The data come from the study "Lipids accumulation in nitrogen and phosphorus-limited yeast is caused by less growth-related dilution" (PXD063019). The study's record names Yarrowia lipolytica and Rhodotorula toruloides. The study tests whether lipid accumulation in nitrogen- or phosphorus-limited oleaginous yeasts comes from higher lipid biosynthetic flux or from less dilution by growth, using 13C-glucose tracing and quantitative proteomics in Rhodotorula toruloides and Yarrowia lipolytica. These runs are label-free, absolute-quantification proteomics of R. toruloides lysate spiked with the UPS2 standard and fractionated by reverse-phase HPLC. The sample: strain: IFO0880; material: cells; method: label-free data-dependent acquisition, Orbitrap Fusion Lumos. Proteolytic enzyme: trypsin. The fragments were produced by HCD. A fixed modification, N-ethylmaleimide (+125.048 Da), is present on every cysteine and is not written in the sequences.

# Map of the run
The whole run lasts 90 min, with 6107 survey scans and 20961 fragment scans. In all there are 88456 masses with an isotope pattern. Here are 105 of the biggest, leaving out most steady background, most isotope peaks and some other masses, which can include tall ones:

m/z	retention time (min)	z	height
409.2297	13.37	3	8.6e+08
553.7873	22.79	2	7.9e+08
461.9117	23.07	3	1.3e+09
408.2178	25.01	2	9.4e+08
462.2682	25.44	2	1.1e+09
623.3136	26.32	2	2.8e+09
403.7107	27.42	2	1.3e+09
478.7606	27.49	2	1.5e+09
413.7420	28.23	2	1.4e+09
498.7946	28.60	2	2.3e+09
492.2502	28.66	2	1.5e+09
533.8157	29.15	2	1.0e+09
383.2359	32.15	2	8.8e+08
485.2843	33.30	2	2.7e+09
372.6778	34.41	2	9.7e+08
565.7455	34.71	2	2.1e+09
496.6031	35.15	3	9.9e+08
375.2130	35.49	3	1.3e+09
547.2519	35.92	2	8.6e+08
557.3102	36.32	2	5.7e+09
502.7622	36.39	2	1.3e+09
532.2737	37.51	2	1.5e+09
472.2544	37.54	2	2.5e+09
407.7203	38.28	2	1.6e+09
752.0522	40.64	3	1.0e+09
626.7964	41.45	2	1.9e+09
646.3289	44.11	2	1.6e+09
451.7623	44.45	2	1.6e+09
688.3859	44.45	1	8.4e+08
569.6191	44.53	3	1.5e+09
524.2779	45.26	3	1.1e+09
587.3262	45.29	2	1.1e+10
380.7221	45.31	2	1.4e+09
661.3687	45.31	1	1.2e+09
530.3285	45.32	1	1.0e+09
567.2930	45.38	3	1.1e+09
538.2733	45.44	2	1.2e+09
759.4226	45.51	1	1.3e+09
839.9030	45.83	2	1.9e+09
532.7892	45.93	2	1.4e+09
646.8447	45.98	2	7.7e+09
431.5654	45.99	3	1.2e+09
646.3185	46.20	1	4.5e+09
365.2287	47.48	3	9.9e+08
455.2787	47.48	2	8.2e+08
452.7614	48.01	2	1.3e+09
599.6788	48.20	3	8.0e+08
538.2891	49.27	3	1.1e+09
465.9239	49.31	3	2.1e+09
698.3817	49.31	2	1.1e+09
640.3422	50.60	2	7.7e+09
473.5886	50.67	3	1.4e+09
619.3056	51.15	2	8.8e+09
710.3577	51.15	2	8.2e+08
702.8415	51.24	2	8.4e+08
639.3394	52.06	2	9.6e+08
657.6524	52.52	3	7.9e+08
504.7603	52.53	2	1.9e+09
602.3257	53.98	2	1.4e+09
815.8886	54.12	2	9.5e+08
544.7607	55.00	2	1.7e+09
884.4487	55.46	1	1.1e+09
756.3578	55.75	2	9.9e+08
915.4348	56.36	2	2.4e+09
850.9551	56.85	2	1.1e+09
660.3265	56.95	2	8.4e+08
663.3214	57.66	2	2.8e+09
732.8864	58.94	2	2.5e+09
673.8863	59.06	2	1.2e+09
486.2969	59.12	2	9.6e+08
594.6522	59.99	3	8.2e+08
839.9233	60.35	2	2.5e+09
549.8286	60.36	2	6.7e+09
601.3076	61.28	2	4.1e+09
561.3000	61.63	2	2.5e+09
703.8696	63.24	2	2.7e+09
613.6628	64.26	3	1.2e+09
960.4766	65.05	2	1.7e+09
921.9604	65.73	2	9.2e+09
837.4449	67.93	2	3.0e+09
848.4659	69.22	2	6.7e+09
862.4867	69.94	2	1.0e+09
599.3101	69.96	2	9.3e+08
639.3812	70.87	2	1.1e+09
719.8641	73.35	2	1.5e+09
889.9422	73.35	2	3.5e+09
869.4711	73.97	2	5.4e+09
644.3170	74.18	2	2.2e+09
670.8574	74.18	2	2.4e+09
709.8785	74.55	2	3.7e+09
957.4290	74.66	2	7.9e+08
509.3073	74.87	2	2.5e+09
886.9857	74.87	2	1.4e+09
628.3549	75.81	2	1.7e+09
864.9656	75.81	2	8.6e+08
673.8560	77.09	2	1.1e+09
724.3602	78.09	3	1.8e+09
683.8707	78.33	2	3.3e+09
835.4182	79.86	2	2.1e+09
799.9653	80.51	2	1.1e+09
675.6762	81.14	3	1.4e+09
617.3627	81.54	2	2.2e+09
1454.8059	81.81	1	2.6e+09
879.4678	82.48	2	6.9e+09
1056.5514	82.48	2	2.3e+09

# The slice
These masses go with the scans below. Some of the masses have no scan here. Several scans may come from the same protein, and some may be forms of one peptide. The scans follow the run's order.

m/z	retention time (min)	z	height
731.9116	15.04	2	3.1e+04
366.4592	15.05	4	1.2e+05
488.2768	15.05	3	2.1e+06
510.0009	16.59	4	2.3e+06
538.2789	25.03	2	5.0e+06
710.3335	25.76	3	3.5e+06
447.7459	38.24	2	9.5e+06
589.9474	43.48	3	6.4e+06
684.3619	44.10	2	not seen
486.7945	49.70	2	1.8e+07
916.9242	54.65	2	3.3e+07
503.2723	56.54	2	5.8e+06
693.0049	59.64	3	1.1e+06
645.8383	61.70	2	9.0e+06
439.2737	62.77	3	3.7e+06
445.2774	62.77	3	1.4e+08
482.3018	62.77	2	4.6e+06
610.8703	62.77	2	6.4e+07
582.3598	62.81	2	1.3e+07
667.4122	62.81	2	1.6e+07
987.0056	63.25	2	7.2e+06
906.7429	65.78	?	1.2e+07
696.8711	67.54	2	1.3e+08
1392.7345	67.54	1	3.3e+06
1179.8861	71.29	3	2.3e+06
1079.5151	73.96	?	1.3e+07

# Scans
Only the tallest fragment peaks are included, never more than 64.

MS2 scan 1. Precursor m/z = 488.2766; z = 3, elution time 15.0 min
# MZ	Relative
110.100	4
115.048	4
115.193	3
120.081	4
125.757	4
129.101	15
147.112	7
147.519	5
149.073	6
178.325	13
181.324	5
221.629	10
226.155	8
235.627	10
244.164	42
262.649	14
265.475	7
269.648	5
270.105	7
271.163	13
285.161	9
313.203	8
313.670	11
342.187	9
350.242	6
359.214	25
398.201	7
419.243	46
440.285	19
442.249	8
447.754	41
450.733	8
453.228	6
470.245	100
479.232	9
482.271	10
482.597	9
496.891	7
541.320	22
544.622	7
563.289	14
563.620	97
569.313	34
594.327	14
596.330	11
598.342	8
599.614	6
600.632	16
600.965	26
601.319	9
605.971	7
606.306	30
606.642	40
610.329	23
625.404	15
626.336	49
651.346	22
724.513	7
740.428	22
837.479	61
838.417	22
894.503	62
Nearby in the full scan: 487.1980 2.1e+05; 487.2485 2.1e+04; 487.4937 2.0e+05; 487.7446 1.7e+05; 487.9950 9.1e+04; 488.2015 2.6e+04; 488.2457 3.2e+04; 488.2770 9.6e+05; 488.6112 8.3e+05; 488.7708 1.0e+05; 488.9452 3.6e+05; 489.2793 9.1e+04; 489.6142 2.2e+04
Fragment matches: {"147.112": "y1", "244.164": "y2", "440.285": "y4", "625.404": "y6", "313.203": "y6++", "740.428": "y7", "837.479": "y8", "419.243": "y8++", "894.503": "y9", "447.754": "y9++", "342.187": "b3", "470.245": "b4", "235.627": "b4++", "569.313": "b5", "285.161": "b5++", "626.336": "b6", "313.670": "b6++", "838.417": "b8", "610.329": "b12++", "129.101": "y1-H2O", "226.155": "y2-H2O", "601.319": "b12-H2O++", "442.249": "a4", "541.320": "a5", "598.342": "a6", "482.271": "parent-H2O+++", "482.597": "parent-NH3+++", "270.105": "int. GPD", "398.201": "int. PDGK", "594.327": "int. PDGKPV"}
Match: RGQQVGPDGKPVPK
Assignment confidence: 99%

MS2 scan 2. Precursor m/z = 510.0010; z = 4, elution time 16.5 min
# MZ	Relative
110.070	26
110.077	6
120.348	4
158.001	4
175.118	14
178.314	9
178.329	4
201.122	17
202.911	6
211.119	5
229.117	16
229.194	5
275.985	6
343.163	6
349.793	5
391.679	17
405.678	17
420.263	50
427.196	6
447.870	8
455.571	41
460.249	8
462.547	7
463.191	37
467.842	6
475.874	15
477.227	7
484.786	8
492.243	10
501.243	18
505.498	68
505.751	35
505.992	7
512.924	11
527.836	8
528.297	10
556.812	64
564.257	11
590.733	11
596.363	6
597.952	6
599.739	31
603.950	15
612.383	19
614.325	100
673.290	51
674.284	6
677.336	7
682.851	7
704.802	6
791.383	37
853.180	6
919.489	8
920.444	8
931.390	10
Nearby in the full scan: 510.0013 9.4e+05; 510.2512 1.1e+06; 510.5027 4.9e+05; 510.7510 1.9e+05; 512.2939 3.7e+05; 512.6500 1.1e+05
Fragment matches: {"175.118": "y1", "612.383": "y6", "420.263": "y8++", "484.786": "y9++", "528.297": "y10++", "556.812": "y11++", "614.325": "y12++", "682.851": "y13++", "455.571": "y13+++", "512.924": "y15+++", "603.950": "y18+++", "492.243": "y19++++", "501.243": "b5", "673.290": "b7", "405.678": "b8++", "463.191": "b9++", "599.739": "b12++", "475.874": "b14+++", "597.952": "b18+++", "211.119": "b2-NH3", "590.733": "b12-H2O++", "704.802": "b14-NH3++", "505.498": "parent-H2O++++", "505.751": "parent-NH3++++", "110.070": "imm H"}
Match: ARGSEGDHDGSEARPVAVAR
Assignment confidence: 99%
Probably mixed in: VENLM[+15.9949]NQR, charge 2, m/z 510.25; its peaks: b2 229.117, b3 343.163, y4 564.257, y5 677.336, y6 791.383

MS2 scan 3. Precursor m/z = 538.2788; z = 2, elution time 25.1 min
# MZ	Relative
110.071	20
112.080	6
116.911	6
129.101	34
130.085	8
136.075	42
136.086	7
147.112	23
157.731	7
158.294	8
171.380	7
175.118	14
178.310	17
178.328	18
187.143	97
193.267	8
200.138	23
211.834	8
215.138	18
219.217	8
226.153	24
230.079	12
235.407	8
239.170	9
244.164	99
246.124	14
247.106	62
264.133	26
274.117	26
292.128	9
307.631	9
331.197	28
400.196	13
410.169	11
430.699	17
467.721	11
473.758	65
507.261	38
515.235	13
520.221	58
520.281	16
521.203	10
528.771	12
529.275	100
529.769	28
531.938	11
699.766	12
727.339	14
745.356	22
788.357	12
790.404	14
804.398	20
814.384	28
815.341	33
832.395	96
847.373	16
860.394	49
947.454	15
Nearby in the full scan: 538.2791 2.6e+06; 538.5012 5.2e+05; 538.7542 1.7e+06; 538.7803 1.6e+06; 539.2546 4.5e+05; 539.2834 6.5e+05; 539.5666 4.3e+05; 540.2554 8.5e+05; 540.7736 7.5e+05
Fragment matches: {"147.112": "y1", "244.164": "y2", "331.197": "y3", "790.404": "y7", "473.758": "y8++", "400.196": "b3", "745.356": "b6", "832.395": "b7", "129.101": "y1-H2O", "130.085": "y1-NH3", "226.153": "y2-H2O", "727.339": "b6-H2O", "814.384": "b7-H2O", "804.398": "a7", "529.275": "parent-H2O++", "529.769": "parent-NH3++"}
Match: ERNPFTSPK
Assignment confidence: 90%

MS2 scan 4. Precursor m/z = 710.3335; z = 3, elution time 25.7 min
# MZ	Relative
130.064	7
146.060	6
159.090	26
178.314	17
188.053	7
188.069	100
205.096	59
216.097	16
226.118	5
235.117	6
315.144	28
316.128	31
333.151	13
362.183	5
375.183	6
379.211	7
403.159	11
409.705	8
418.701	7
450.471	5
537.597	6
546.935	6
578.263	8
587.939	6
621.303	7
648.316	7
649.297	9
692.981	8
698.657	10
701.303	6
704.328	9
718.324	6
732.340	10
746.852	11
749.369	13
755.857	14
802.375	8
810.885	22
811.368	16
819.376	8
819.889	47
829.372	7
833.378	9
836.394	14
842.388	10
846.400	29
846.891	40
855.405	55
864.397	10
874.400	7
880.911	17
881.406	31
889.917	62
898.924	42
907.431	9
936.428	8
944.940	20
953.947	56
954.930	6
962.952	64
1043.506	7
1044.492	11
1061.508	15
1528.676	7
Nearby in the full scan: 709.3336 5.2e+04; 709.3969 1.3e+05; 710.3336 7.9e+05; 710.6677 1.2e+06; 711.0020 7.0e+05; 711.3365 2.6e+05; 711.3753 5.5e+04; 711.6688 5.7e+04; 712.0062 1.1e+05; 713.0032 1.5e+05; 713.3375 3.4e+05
Fragment matches: {"205.096": "y1", "333.151": "y2", "379.211": "b3", "621.303": "b5", "749.369": "b6", "375.183": "b6++", "836.394": "b7", "418.701": "b7++", "1061.508": "b9", "648.316": "b11++", "755.857": "b13++", "819.889": "b14++", "855.405": "b15++", "898.924": "b16++", "962.952": "b17++", "315.144": "y2-H2O", "316.128": "y2-NH3", "403.159": "y3-NH3", "362.183": "b3-NH3", "732.340": "b6-NH3", "819.376": "b7-NH3", "409.705": "b7-H2O++", "1043.506": "b9-H2O", "1044.492": "b9-NH3", "746.852": "b13-H2O++", "810.885": "b14-H2O++", "811.368": "b14-NH3++", "846.400": "b15-H2O++", "846.891": "b15-NH3++", "889.917": "b16-H2O++", "953.947": "b17-H2O++", "704.328": "parent-H2O+++", "216.097": "int. QS", "226.118": "int. PQ", "235.117": "int. PH", "578.263": "int. PHSQQ", "159.090": "imm W"}
Match: QLHQNQSPQPHSQQASQW
Assignment confidence: 99%

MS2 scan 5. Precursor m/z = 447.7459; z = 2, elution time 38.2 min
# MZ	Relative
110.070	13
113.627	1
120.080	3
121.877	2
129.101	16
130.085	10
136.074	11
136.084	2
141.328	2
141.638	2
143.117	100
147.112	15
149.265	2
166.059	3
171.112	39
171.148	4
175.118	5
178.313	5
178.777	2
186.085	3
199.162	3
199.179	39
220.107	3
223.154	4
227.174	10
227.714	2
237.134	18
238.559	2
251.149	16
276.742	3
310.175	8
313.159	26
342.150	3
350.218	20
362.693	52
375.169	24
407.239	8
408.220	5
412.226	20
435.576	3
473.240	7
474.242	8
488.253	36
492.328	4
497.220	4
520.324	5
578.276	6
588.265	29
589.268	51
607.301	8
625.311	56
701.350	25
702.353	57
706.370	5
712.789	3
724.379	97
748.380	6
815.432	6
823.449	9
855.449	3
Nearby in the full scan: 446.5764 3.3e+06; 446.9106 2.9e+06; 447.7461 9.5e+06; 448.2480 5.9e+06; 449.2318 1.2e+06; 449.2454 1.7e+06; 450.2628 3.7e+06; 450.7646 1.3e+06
Fragment matches: none made
Match: no confident match

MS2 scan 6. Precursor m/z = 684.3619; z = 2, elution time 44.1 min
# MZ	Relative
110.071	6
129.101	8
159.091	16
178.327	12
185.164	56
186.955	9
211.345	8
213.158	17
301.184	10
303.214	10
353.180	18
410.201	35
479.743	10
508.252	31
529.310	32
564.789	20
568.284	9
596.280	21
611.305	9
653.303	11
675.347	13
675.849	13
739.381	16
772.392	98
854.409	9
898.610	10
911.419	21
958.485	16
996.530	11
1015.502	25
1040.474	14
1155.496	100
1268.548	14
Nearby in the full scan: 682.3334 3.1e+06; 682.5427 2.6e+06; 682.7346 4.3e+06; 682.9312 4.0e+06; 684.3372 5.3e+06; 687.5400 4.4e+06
Fragment matches: none made
Match: not identified

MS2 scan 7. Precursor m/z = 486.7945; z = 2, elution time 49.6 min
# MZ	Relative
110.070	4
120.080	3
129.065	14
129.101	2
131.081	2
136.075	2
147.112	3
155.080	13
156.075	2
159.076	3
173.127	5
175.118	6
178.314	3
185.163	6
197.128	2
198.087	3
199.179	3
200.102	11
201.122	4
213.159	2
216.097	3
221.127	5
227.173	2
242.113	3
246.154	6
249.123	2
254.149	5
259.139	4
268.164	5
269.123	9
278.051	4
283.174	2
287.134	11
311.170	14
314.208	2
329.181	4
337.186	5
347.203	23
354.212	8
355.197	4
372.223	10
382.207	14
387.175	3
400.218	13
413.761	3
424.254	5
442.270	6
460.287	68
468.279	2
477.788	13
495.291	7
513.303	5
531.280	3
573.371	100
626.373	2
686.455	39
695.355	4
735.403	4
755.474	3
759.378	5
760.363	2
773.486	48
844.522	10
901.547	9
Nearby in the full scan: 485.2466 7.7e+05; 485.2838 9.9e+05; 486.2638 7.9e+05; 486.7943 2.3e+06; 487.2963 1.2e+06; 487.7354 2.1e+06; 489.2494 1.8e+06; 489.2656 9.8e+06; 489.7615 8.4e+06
Fragment matches: {"175.118": "y1", "246.154": "y2", "347.203": "y3", "460.287": "y4", "573.371": "y5", "686.455": "y6", "773.486": "y7", "844.522": "y8", "901.547": "y9", "129.065": "b2", "200.102": "b3", "287.134": "b4", "400.218": "b5", "513.303": "b6", "755.474": "y7-H2O", "413.761": "y8-H2O++", "269.123": "b4-H2O", "382.207": "b5-H2O", "495.291": "b6-H2O", "259.139": "a4", "372.223": "a5", "477.788": "parent-H2O++", "131.081": "int. AS-CO", "159.076": "int. AS", "173.127": "int. SL-CO", "198.087": "int. GAS-H2O", "199.179": "int. LI-CO", "201.122": "int. SL", "216.097": "int. GAS", "227.173": "int. LI", "314.208": "int. SLI", "329.181": "int. GASL"}
Match: AGASLILTAR
Assignment confidence: 99%

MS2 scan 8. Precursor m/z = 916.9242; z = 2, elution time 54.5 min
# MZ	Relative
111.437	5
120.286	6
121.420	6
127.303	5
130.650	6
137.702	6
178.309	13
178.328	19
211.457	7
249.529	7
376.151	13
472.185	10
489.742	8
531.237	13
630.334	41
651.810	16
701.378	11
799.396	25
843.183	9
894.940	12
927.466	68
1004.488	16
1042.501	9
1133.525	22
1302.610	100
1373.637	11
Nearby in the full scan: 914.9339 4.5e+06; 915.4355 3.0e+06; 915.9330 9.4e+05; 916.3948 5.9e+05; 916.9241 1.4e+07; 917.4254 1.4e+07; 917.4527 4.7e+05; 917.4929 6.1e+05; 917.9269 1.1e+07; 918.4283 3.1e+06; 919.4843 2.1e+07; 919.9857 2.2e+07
Fragment matches: {"630.334": "y5", "701.378": "y6", "927.466": "y8", "1042.501": "y9", "1302.610": "y11", "651.810": "y11++", "1373.637": "y12", "531.237": "b6", "376.151": "int. PYD"}
Match: SDVSAAPYDPEAPPFNR
Assignment confidence: 90%

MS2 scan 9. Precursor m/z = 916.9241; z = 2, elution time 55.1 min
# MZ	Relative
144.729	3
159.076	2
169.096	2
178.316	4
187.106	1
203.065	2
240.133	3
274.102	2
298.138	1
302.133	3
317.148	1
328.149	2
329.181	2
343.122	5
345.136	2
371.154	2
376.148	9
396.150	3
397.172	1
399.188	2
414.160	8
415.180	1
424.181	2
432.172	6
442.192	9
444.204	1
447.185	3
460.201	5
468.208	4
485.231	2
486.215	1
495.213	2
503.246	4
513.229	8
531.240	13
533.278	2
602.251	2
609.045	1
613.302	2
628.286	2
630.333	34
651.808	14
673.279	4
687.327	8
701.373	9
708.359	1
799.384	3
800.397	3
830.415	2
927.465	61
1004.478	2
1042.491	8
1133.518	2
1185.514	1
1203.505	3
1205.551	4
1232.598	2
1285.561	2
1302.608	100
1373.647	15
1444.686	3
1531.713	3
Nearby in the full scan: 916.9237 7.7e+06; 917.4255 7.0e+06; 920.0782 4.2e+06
Same precursor as scan 8. Shared peaks include scan 8's b6, y5, y6, y8, y9, y11, y11++ and y12.
Fragment matches: {"533.278": "y4", "630.333": "y5", "701.373": "y6", "830.415": "y7", "927.465": "y8", "1042.491": "y9", "1205.551": "y10", "1302.608": "y11", "651.808": "y11++", "1373.647": "y12", "687.327": "y12++", "1444.686": "y13", "1531.713": "y14", "203.065": "b2", "302.133": "b3", "460.201": "b5", "531.240": "b6", "628.286": "b7", "1203.505": "b12", "613.302": "y5-NH3", "1285.561": "y11-NH3", "371.154": "b4-H2O", "442.192": "b5-H2O", "513.229": "b6-H2O", "1185.514": "b12-H2O", "503.246": "a6", "159.076": "int. SA", "169.096": "int. AP", "187.106": "int. VS", "240.133": "int. AAP", "298.138": "int. PEA", "329.181": "int. VSAA", "376.148": "int. PYD", "447.185": "int. APYD", "673.279": "int. PYDPEA"}
Match: SDVSAAPYDPEAPPFNR
Assignment confidence: 99%

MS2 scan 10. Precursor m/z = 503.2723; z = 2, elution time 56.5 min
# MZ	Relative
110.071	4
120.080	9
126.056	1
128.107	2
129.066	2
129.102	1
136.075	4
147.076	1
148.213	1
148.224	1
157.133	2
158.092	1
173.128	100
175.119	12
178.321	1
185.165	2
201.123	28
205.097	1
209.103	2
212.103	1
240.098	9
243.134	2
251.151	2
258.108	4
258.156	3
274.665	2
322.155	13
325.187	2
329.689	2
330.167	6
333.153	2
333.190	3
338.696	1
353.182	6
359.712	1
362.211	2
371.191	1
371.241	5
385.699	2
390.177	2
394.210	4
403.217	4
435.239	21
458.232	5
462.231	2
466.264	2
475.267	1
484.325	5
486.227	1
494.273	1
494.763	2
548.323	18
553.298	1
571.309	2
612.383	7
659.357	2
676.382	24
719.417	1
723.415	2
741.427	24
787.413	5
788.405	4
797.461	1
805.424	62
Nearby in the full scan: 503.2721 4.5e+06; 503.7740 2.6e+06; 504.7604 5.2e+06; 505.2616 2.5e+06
Fragment matches: {"175.119": "y1", "322.155": "y2", "435.239": "y3", "548.323": "y4", "274.665": "y4++", "676.382": "y5", "338.696": "y5++", "805.424": "y6", "403.217": "y6++", "201.123": "b2", "330.167": "b3", "571.309": "b5", "158.092": "y1-NH3", "258.156": "y2-CH4SO", "371.241": "y3-CH4SO", "484.325": "y4-CH4SO", "612.383": "y5-CH4SO", "659.357": "y5-NH3", "741.427": "y6-CH4SO", "787.413": "y6-H2O", "788.405": "y6-NH3", "394.210": "y6-H2O++", "553.298": "b5-H2O", "173.128": "a2", "494.273": "parent-H2O++", "494.763": "parent-NH3++", "240.098": "int. EQ-H2O", "243.134": "int. IE", "258.108": "int. EQ", "353.182": "int. IEQ-H2O", "371.191": "int. IEQ"}
Match: SIEQLLM[+15.9949]R
Assignment confidence: 99%

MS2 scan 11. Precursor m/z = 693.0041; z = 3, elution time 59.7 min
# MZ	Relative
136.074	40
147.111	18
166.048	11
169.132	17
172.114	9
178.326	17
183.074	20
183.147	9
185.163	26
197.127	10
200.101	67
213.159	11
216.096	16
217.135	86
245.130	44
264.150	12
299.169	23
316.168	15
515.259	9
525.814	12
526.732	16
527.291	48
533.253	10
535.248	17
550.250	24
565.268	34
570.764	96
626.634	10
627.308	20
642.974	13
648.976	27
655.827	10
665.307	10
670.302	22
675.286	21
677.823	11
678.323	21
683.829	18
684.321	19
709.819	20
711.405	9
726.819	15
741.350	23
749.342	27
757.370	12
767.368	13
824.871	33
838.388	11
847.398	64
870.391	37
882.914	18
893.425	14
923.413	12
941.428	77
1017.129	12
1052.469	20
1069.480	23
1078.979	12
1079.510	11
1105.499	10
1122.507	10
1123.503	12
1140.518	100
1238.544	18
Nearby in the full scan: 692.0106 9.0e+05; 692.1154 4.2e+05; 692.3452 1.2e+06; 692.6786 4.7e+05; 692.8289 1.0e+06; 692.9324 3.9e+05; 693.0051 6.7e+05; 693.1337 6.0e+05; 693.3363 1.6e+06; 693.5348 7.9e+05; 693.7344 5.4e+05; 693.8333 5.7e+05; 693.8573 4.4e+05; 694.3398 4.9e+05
Fragment matches: none made
Match: no reliable match

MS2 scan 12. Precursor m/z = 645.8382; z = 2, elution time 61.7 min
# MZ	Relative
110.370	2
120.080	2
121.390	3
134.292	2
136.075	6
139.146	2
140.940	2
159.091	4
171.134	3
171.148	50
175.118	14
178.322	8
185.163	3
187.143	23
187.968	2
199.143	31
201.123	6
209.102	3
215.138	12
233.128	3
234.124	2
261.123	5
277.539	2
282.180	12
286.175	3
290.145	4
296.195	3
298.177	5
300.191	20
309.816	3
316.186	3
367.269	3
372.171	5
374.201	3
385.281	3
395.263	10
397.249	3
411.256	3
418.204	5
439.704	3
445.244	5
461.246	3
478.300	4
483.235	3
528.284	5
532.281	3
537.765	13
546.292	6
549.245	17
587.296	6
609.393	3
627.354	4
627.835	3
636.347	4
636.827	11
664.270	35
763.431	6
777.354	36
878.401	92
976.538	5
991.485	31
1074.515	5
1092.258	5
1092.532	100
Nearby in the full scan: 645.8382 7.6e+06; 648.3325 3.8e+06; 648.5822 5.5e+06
Fragment matches: {"175.118": "y1", "290.145": "y2", "418.204": "y3", "549.245": "y4", "664.270": "y5", "777.354": "y6", "878.401": "y7", "439.704": "y7++", "991.485": "y8", "1092.532": "y9", "199.143": "b2", "300.191": "b3", "1074.515": "y9-H2O", "537.765": "y9-H2O++", "587.296": "y10-H2O++", "282.180": "b3-H2O", "395.263": "b4-H2O", "609.393": "b6-H2O", "171.148": "a2", "636.827": "parent-H2O++", "187.143": "int. TL-CO", "201.123": "int. VT", "215.138": "int. TL", "298.177": "int. TLT-H2O", "316.186": "int. TLT"}
Match: VVTLTLDMQDR
Assignment confidence: 99%

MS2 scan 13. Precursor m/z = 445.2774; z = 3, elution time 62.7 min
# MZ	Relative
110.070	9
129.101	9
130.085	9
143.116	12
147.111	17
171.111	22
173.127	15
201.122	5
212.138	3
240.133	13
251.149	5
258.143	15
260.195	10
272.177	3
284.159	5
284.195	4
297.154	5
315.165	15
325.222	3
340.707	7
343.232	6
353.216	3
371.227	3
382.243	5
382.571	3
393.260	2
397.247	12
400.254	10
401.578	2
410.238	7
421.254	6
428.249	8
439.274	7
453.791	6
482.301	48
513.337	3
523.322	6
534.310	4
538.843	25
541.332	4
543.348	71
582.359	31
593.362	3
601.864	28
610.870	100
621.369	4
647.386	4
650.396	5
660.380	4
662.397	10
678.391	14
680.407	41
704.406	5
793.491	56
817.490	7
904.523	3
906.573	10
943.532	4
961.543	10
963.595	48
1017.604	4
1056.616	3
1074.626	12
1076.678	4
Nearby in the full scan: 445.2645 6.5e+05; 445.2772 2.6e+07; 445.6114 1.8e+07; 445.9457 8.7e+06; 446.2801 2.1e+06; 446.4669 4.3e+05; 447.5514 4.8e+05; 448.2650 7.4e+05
Fragment matches: {"147.111": "y1", "260.195": "y2", "543.348": "y5", "272.177": "y5++", "680.407": "y6", "340.707": "y6++", "793.491": "y7", "397.247": "y7++", "906.573": "y8", "453.791": "y8++", "963.595": "y9", "482.301": "y9++", "1076.678": "y10", "538.843": "y10++", "582.359": "y11++", "610.870": "y12++", "171.111": "b2", "258.143": "b3", "371.227": "b4", "428.249": "b5", "541.332": "b6", "1074.626": "b11", "129.101": "y1-H2O", "130.085": "y1-NH3", "662.397": "y6-H2O", "601.864": "y12-H2O++", "240.133": "b3-H2O", "353.216": "b4-H2O", "410.238": "b5-H2O", "523.322": "b6-H2O", "1056.616": "b11-H2O", "143.116": "a2", "343.232": "a4", "400.254": "a5", "513.337": "a6", "439.274": "parent-H2O+++", "173.127": "int. SL-CO", "201.122": "int. SL", "251.149": "int. LH", "284.159": "int. PSV", "284.195": "int. LGI", "315.165": "int. GSLG", "421.254": "int. GILH", "110.070": "imm H"}
Match: IGSLGILHPSVLK
Assignment confidence: 99%

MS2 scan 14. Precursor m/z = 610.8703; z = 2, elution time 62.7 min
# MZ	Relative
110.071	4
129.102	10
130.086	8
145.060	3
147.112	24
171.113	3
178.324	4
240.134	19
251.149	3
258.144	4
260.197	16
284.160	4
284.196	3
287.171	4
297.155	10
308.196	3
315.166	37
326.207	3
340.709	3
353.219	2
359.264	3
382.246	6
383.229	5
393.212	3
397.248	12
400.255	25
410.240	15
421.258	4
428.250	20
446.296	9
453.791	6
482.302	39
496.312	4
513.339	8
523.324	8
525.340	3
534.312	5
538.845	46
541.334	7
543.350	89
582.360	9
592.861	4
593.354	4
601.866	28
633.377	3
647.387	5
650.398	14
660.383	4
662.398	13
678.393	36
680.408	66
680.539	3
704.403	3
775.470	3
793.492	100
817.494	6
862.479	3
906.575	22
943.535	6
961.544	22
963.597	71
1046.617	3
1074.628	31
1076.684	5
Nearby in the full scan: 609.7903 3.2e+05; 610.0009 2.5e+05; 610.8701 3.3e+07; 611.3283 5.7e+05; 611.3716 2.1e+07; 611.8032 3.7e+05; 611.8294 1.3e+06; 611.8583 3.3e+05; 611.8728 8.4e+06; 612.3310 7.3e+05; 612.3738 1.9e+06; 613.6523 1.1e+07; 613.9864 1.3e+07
Compared with scan 13, the neutral mass is about 113.08 Da lighter. The two peak together, so the shorter may have broken off the longer in the ion source. The peaks in common include that scan's y7++, y8, y8++, y9, y9++, y10, y10++ and y11++. Shifted by that mass: scan 13's b3 to 145.060 (b2 here), b4 to 258.144 (b3 here), b5 to 315.166 (b4 here), b6 to 428.250 (b5 here), b11 to 961.544 (b10 here).
Fragment matches: {"147.112": "y1", "260.197": "y2", "359.264": "y3", "446.296": "y4", "543.350": "y5", "680.408": "y6", "340.709": "y6++", "793.492": "y7", "397.248": "y7++", "906.575": "y8", "453.791": "y8++", "963.597": "y9", "482.302": "y9++", "1076.684": "y10", "538.845": "y10++", "582.360": "y11++", "145.060": "b2", "258.144": "b3", "315.166": "b4", "428.250": "b5", "541.334": "b6", "678.393": "b7", "862.479": "b9", "961.544": "b10", "1074.628": "b11", "129.102": "y1-H2O", "130.086": "y1-NH3", "525.340": "y5-H2O", "662.398": "y6-H2O", "240.134": "b3-H2O", "297.155": "b4-H2O", "410.240": "b5-H2O", "523.324": "b6-H2O", "660.383": "b7-H2O", "943.535": "b10-H2O", "287.171": "a4", "400.255": "a5", "513.339": "a6", "650.398": "a7", "601.866": "parent-H2O++", "171.113": "int. LG", "251.149": "int. LH", "284.160": "int. PSV", "284.196": "int. LGI", "421.258": "int. GILH", "110.071": "imm H"}
Match: GSLGILHPSVLK
Assignment confidence: 99%

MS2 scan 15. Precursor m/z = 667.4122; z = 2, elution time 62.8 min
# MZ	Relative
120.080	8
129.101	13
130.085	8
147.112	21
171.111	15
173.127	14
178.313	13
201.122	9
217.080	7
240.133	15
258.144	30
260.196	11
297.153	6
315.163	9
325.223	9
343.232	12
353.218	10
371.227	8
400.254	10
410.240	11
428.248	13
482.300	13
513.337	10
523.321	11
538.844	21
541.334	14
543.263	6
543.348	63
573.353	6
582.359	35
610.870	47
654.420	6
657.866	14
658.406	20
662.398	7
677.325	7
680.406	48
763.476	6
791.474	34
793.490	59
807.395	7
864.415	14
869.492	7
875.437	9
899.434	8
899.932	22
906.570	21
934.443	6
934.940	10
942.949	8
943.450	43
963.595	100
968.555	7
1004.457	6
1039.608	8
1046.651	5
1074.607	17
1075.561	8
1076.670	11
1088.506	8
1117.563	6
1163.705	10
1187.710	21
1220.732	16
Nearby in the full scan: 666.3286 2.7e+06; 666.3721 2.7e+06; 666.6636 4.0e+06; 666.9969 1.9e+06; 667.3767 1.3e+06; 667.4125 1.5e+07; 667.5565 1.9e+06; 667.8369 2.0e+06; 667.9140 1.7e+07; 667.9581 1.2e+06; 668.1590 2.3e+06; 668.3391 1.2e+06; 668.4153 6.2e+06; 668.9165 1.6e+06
Same neutral mass as scan 13, in a different charge state and at about the same time. Recurring here: that scan's y7, y8, y9, y9++, y10, y10++, y11++ and y12++.
Fragment matches: {"147.112": "y1", "260.196": "y2", "543.348": "y5", "680.406": "y6", "793.490": "y7", "906.570": "y8", "963.595": "y9", "482.300": "y9++", "1076.670": "y10", "538.844": "y10++", "1163.705": "y11", "582.359": "y11++", "1220.732": "y12", "610.870": "y12++", "171.111": "b2", "258.144": "b3", "371.227": "b4", "428.248": "b5", "541.334": "b6", "654.420": "b7", "791.474": "b8", "1187.710": "b12", "129.101": "y1-H2O", "130.085": "y1-NH3", "662.398": "y6-H2O", "573.353": "y11-H2O++", "240.133": "b3-H2O", "353.218": "b4-H2O", "410.240": "b5-H2O", "523.321": "b6-H2O", "343.232": "a4", "400.254": "a5", "513.337": "a6", "763.476": "a8", "658.406": "parent-H2O++", "173.127": "int. SL-CO", "201.122": "int. SL", "315.163": "int. GSLG"}
Match: IGSLGILHPSVLK
Assignment confidence: 99%

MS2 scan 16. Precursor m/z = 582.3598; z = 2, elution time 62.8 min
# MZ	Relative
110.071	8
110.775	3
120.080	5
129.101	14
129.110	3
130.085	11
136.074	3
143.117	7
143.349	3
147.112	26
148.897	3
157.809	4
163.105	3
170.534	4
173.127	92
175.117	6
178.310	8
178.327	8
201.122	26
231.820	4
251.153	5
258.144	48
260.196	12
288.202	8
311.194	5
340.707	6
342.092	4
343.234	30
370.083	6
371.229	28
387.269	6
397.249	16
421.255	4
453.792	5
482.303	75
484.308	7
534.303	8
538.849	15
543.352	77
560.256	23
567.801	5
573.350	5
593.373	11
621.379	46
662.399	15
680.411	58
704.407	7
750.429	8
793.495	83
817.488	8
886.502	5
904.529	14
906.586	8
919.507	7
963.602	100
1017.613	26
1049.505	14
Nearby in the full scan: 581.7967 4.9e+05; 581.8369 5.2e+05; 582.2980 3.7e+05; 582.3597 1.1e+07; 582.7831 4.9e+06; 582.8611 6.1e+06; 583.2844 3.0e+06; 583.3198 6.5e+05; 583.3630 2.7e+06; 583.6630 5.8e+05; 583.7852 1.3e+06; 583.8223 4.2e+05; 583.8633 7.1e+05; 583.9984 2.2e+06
Compared with scan 14, this peptide measures about 57.02 Da lighter. The peaks in common include scan 14's y6++, y7, y7++, y8, y8++, y9, y9++ and y10++. Shifted by that mass: scan 14's b3 to 201.122 (b2 here), b4 to 258.144 (b3 here), b5 to 371.229 (b4 here), b6 to 484.308 (b5 here), b7 to 621.379 (b6 here).
Fragment matches: {"147.112": "y1", "260.196": "y2", "543.352": "y5", "680.411": "y6", "340.707": "y6++", "793.495": "y7", "397.249": "y7++", "906.586": "y8", "453.792": "y8++", "963.602": "y9", "482.303": "y9++", "538.849": "y10++", "201.122": "b2", "258.144": "b3", "371.229": "b4", "484.308": "b5", "621.379": "b6", "311.194": "b6++", "904.529": "b9", "1017.613": "b10", "129.101": "y1-H2O", "130.085": "y1-NH3", "662.399": "y6-H2O", "886.502": "b9-H2O", "173.127": "a2", "343.234": "a4", "573.350": "parent-H2O++", "251.153": "int. LH", "421.255": "int. GILH", "110.071": "imm H"}
Match: SLGILHPSVLK
Assignment confidence: 99%

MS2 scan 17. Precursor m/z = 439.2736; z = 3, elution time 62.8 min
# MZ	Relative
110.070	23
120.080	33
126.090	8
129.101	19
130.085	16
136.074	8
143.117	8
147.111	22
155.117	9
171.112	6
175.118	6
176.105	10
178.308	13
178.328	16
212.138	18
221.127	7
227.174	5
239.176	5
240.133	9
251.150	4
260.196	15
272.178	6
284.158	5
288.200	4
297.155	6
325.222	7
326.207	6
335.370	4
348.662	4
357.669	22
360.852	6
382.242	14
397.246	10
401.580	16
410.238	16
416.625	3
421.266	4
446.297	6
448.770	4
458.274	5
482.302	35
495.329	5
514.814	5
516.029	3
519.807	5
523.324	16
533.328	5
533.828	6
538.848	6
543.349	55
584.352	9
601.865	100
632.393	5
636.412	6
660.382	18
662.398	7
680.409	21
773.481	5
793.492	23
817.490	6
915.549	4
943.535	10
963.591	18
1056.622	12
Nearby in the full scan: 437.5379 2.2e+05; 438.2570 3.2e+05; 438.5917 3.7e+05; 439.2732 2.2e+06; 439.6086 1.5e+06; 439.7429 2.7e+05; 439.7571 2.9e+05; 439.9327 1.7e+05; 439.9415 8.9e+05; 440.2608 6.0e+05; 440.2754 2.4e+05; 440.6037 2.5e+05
Compared with scan 15, the neutral mass is about 18.01 Da lighter. Recurring here: scan 15's y1, y2, y5, y6, y7, y9, y9++ and y10++. Moved by the same mass: scan 15's b3 to 240.133, b5 to 410.238, b6 to 523.324, b7 to 636.412, b8 to 773.481.
Fragment matches: {"147.111": "y1", "260.196": "y2", "446.297": "y4", "543.349": "y5", "272.178": "y5++", "680.409": "y6", "793.492": "y7", "397.246": "y7++", "963.591": "y9", "482.302": "y9++", "538.848": "y10++", "601.865": "y12++", "401.580": "y12+++", "171.112": "b2", "240.133": "b3", "410.238": "b5", "523.324": "b6", "636.412": "b7", "773.481": "b8", "1056.622": "b11", "129.101": "y1-H2O", "130.085": "y1-NH3", "662.398": "y6-H2O", "519.807": "b11-H2O++", "143.117": "a2", "212.138": "a3", "382.242": "a5", "495.329": "a6", "227.174": "int. IL", "251.150": "int. LH", "284.158": "int. PSV", "297.155": "int. GS[-18.0106]LG", "110.070": "imm H"}
Match: IGS[-18.0106]LGILHPSVLK
Assignment confidence: 90%

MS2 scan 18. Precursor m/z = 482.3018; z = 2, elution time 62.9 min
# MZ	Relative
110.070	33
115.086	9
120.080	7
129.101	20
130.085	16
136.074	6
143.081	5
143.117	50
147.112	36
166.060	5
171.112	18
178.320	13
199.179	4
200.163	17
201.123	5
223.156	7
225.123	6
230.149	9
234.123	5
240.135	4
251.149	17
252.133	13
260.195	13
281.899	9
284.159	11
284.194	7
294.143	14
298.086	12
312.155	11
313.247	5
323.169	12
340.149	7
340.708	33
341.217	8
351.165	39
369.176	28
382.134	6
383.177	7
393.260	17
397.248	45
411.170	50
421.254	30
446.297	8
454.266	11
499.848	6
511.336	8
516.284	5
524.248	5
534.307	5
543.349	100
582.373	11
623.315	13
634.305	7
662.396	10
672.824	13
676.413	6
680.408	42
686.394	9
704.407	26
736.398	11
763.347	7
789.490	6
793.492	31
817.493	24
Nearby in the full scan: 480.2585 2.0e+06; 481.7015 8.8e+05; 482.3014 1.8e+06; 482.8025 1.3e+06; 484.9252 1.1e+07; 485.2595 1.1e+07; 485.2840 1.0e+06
Compared with scan 16, the neutral mass is about 200.12 Da lighter. Shared peaks include that scan's y1, y2, y5, y6, y6++, y7 and y7++. Shifted by that mass: scan 16's b4 to 171.112 (b2 here), b5 to 284.194 (b3 here), b6 to 421.254 (b4 here), b9 to 704.407 (b7 here), b10 to 817.493 (b8 here).
Fragment matches: {"147.112": "y1", "260.195": "y2", "446.297": "y4", "543.349": "y5", "680.408": "y6", "340.708": "y6++", "793.492": "y7", "397.248": "y7++", "171.112": "b2", "284.194": "b3", "421.254": "b4", "704.407": "b7", "817.493": "b8", "129.101": "y1-H2O", "130.085": "y1-NH3", "662.396": "y6-H2O", "686.394": "b7-H2O", "143.117": "a2", "393.260": "a4", "676.413": "a7", "789.490": "a8", "223.156": "int. LH-CO", "251.149": "int. LH", "284.159": "int. PSV", "110.070": "imm H"}
Match: GILHPSVLK
Assignment confidence: 99%

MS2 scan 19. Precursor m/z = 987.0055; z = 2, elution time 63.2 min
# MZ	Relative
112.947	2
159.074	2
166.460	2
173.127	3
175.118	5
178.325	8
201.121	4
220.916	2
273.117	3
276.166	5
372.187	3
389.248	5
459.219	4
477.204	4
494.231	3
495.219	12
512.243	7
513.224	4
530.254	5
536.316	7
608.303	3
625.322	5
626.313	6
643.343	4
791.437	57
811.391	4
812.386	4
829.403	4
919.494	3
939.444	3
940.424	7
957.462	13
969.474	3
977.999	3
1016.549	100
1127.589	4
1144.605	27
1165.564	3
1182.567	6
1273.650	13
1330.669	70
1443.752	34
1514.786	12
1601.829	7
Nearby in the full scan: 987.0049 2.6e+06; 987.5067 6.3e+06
Fragment matches: {"175.118": "y1", "276.166": "y2", "389.248": "y3", "536.316": "y4", "791.437": "y7", "919.494": "y8", "1016.549": "y9", "1144.605": "y10", "1273.650": "y11", "1330.669": "y12", "1443.752": "y13", "1514.786": "y14", "1601.829": "y15", "201.121": "b2", "372.187": "b4", "459.219": "b5", "530.254": "b6", "643.343": "b7", "829.403": "b9", "957.462": "b10", "1182.567": "b12", "1127.589": "y10-NH3", "512.243": "b6-H2O", "513.224": "b6-NH3", "625.322": "b7-H2O", "626.313": "b7-NH3", "811.391": "b9-H2O", "939.444": "b10-H2O", "940.424": "b10-NH3", "173.127": "a2", "977.999": "parent-H2O++", "273.117": "int. NSA"}
Match: SLGNSALGEQPQPGTFLTR
Assignment confidence: 99%

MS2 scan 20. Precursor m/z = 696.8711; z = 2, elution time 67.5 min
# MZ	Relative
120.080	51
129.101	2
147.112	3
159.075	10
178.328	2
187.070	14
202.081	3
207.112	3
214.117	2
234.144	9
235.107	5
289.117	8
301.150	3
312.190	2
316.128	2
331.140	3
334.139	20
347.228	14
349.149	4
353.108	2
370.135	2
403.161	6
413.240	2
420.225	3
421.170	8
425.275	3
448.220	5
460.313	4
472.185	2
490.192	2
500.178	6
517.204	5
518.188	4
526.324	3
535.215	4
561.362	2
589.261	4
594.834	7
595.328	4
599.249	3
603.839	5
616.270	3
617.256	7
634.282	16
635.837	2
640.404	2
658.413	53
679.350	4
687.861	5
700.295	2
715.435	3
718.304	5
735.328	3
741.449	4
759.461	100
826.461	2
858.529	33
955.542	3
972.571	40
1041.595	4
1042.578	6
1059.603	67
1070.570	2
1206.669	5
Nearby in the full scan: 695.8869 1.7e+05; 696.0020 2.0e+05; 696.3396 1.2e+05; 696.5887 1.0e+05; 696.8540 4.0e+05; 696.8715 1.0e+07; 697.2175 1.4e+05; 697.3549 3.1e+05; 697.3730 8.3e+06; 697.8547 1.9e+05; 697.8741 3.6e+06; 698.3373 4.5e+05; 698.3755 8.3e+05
Fragment matches: {"147.112": "y1", "234.144": "y2", "347.228": "y3", "460.313": "y4", "561.362": "y5", "658.413": "y6", "759.461": "y7", "858.529": "y8", "972.571": "y9", "1059.603": "y10", "1206.669": "y11", "603.839": "y11++", "187.070": "b2", "334.139": "b3", "421.170": "b4", "535.215": "b5", "634.282": "b6", "735.328": "b7", "129.101": "y1-H2O", "640.404": "y6-H2O", "741.449": "y7-H2O", "955.542": "y9-NH3", "1041.595": "y10-H2O", "1042.578": "y10-NH3", "594.834": "y11-H2O++", "595.328": "y11-NH3++", "316.128": "b3-H2O", "403.161": "b4-H2O", "517.204": "b5-H2O", "518.188": "b5-NH3", "616.270": "b6-H2O", "617.256": "b6-NH3", "718.304": "b7-NH3", "159.075": "a2", "687.861": "parent-H2O++", "202.081": "int. SN", "207.112": "int. FS-CO", "214.117": "int. NV", "235.107": "int. FS", "301.150": "int. SNV", "312.190": "int. PTI", "331.140": "int. FSN-H2O", "349.149": "int. FSN", "413.240": "int. TPTI", "425.275": "int. PTIL", "448.220": "int. FSNV", "120.080": "imm F"}
Match: DAFSNVTPTILSK
Assignment confidence: 99%

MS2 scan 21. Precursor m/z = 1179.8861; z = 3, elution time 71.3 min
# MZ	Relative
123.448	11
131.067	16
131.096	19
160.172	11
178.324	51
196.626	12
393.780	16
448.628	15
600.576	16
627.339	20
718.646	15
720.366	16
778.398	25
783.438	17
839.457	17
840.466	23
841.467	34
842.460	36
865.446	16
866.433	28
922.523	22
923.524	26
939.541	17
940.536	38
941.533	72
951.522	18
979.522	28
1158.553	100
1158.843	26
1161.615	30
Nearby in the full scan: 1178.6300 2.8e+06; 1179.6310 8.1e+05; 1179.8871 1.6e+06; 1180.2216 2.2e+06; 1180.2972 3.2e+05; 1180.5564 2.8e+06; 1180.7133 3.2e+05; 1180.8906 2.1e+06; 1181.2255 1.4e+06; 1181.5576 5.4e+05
Fragment matches: none made
Match: not identified

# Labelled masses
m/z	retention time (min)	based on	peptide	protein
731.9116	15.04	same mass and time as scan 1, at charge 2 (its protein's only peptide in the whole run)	RGQQVGPDGKPVPK	Phenylalanine--tRNA ligase, mitochondrial (A0A511KBT6) (rests on one peptide)
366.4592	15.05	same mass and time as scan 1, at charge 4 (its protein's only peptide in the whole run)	RGQQVGPDGKPVPK	Phenylalanine--tRNA ligase, mitochondrial (A0A511KBT6) (rests on one peptide)
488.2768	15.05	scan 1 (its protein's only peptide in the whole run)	RGQQVGPDGKPVPK	Phenylalanine--tRNA ligase, mitochondrial (A0A511KBT6) (rests on one peptide)
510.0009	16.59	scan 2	ARGSEGDHDGSEARPVAVAR	BY PROTMAP: gi|342321599|gb|EGU13532.1| Proteophosphoglycan ppg4 [Rhodotorula glutinis ATCC 204091] (A0A0K3CMN0)
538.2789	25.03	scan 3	ERNPFTSPK	BY PROTMAP: gi|342321599|gb|EGU13532.1| Proteophosphoglycan ppg4 [Rhodotorula glutinis ATCC 204091] (A0A0K3CMN0)
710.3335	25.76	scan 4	QLHQNQSPQPHSQQASQW	BY PROTMAP: gi|647403442|emb|CDR49556.1| RHTO0S28e00342g1_1 [Rhodosporidium toruloides] (A0A0K3CI09)
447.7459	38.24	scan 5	not assigned	-
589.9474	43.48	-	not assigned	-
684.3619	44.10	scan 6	not assigned	-
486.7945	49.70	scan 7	AGASLILTAR	RHTO0S05e06590g1_1 (A0A061ASV8)
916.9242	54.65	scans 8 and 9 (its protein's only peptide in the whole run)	SDVSAAPYDPEAPPFNR	Actin-related protein (A0A2T0AJP9) (rests on one peptide)
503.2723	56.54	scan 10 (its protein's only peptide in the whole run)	SIEQLLM[+15.9949]R	BY PROTMAP: gi|472588478|gb|EMS25950.1| programmed cell death protein 5 [Rhodosporidium toruloides NP11] gi|647396270|emb|CDR38294.1| RHTO0S03e07800g1_1 [Rhodosporidium toruloides] (A0A0K3C860) (rests on one peptide)
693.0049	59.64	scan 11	not assigned	-
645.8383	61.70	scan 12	VVTLTLDMQDR	RHTO0S05e06590g1_1 (A0A061ASV8)
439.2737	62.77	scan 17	IGS[-18.0106]LGILHPSVLK	phenylalanine--tRNA ligase (A0A0K3CC46)
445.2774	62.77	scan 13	IGSLGILHPSVLK	phenylalanine--tRNA ligase (A0A0K3CC46)
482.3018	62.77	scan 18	GILHPSVLK	phenylalanine--tRNA ligase (A0A0K3CC46)
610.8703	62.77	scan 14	GSLGILHPSVLK	phenylalanine--tRNA ligase (A0A0K3CC46)
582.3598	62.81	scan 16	SLGILHPSVLK	phenylalanine--tRNA ligase (A0A0K3CC46)
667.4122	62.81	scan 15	IGSLGILHPSVLK	phenylalanine--tRNA ligase (A0A0K3CC46)
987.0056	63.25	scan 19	SLGNSALGEQPQPGTFLTR	BY PROTMAP: gi|647403442|emb|CDR49556.1| RHTO0S28e00342g1_1 [Rhodosporidium toruloides] (A0A0K3CI09)
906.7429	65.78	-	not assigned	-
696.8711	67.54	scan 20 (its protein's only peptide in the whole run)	DAFSNVTPTILSK	Phenylalanine--tRNA ligase, mitochondrial (A0A0K3CCH3) (rests on one peptide)
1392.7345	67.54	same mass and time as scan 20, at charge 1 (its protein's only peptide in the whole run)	DAFSNVTPTILSK	Phenylalanine--tRNA ligase, mitochondrial (A0A0K3CCH3) (rests on one peptide)
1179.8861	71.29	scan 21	not assigned	-
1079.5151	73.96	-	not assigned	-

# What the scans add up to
- Scans 2 and 3: 2 peptides of BY PROTMAP: gi|342321599|gb|EGU13532.1| Proteophosphoglycan ppg4 [Rhodotorula glutinis ATCC 204091] (FGENESH: predicted gene_8.132, A0A0K3CMN0). These scans cover residues 526-534 and 849-868 of its 1338 residues.
- Scans 4 and 19: 2 peptides of BY PROTMAP: gi|647403442|emb|CDR49556.1| RHTO0S28e00342g1_1 [Rhodosporidium toruloides] (FGENESH: predicted gene_5.247, A0A0K3CI09). These scans cover residues 68-86 and 853-870 of its 1715 residues.
- Scans 7 and 12: 2 peptides of RHTO0S05e06590g1_1 (FGENESH: predicted gene_12.130, A0A061ASV8). These scans cover residues 35-44 and 71-81 of its 275 residues.
- Scans 13, 14, 15, 16, 17 and 18: 4 peptides of phenylalanine--tRNA ligase (FGENESH: predicted gene_3.437, A0A0K3CC46). These scans cover residues 1105-1117 of its 1136 residues.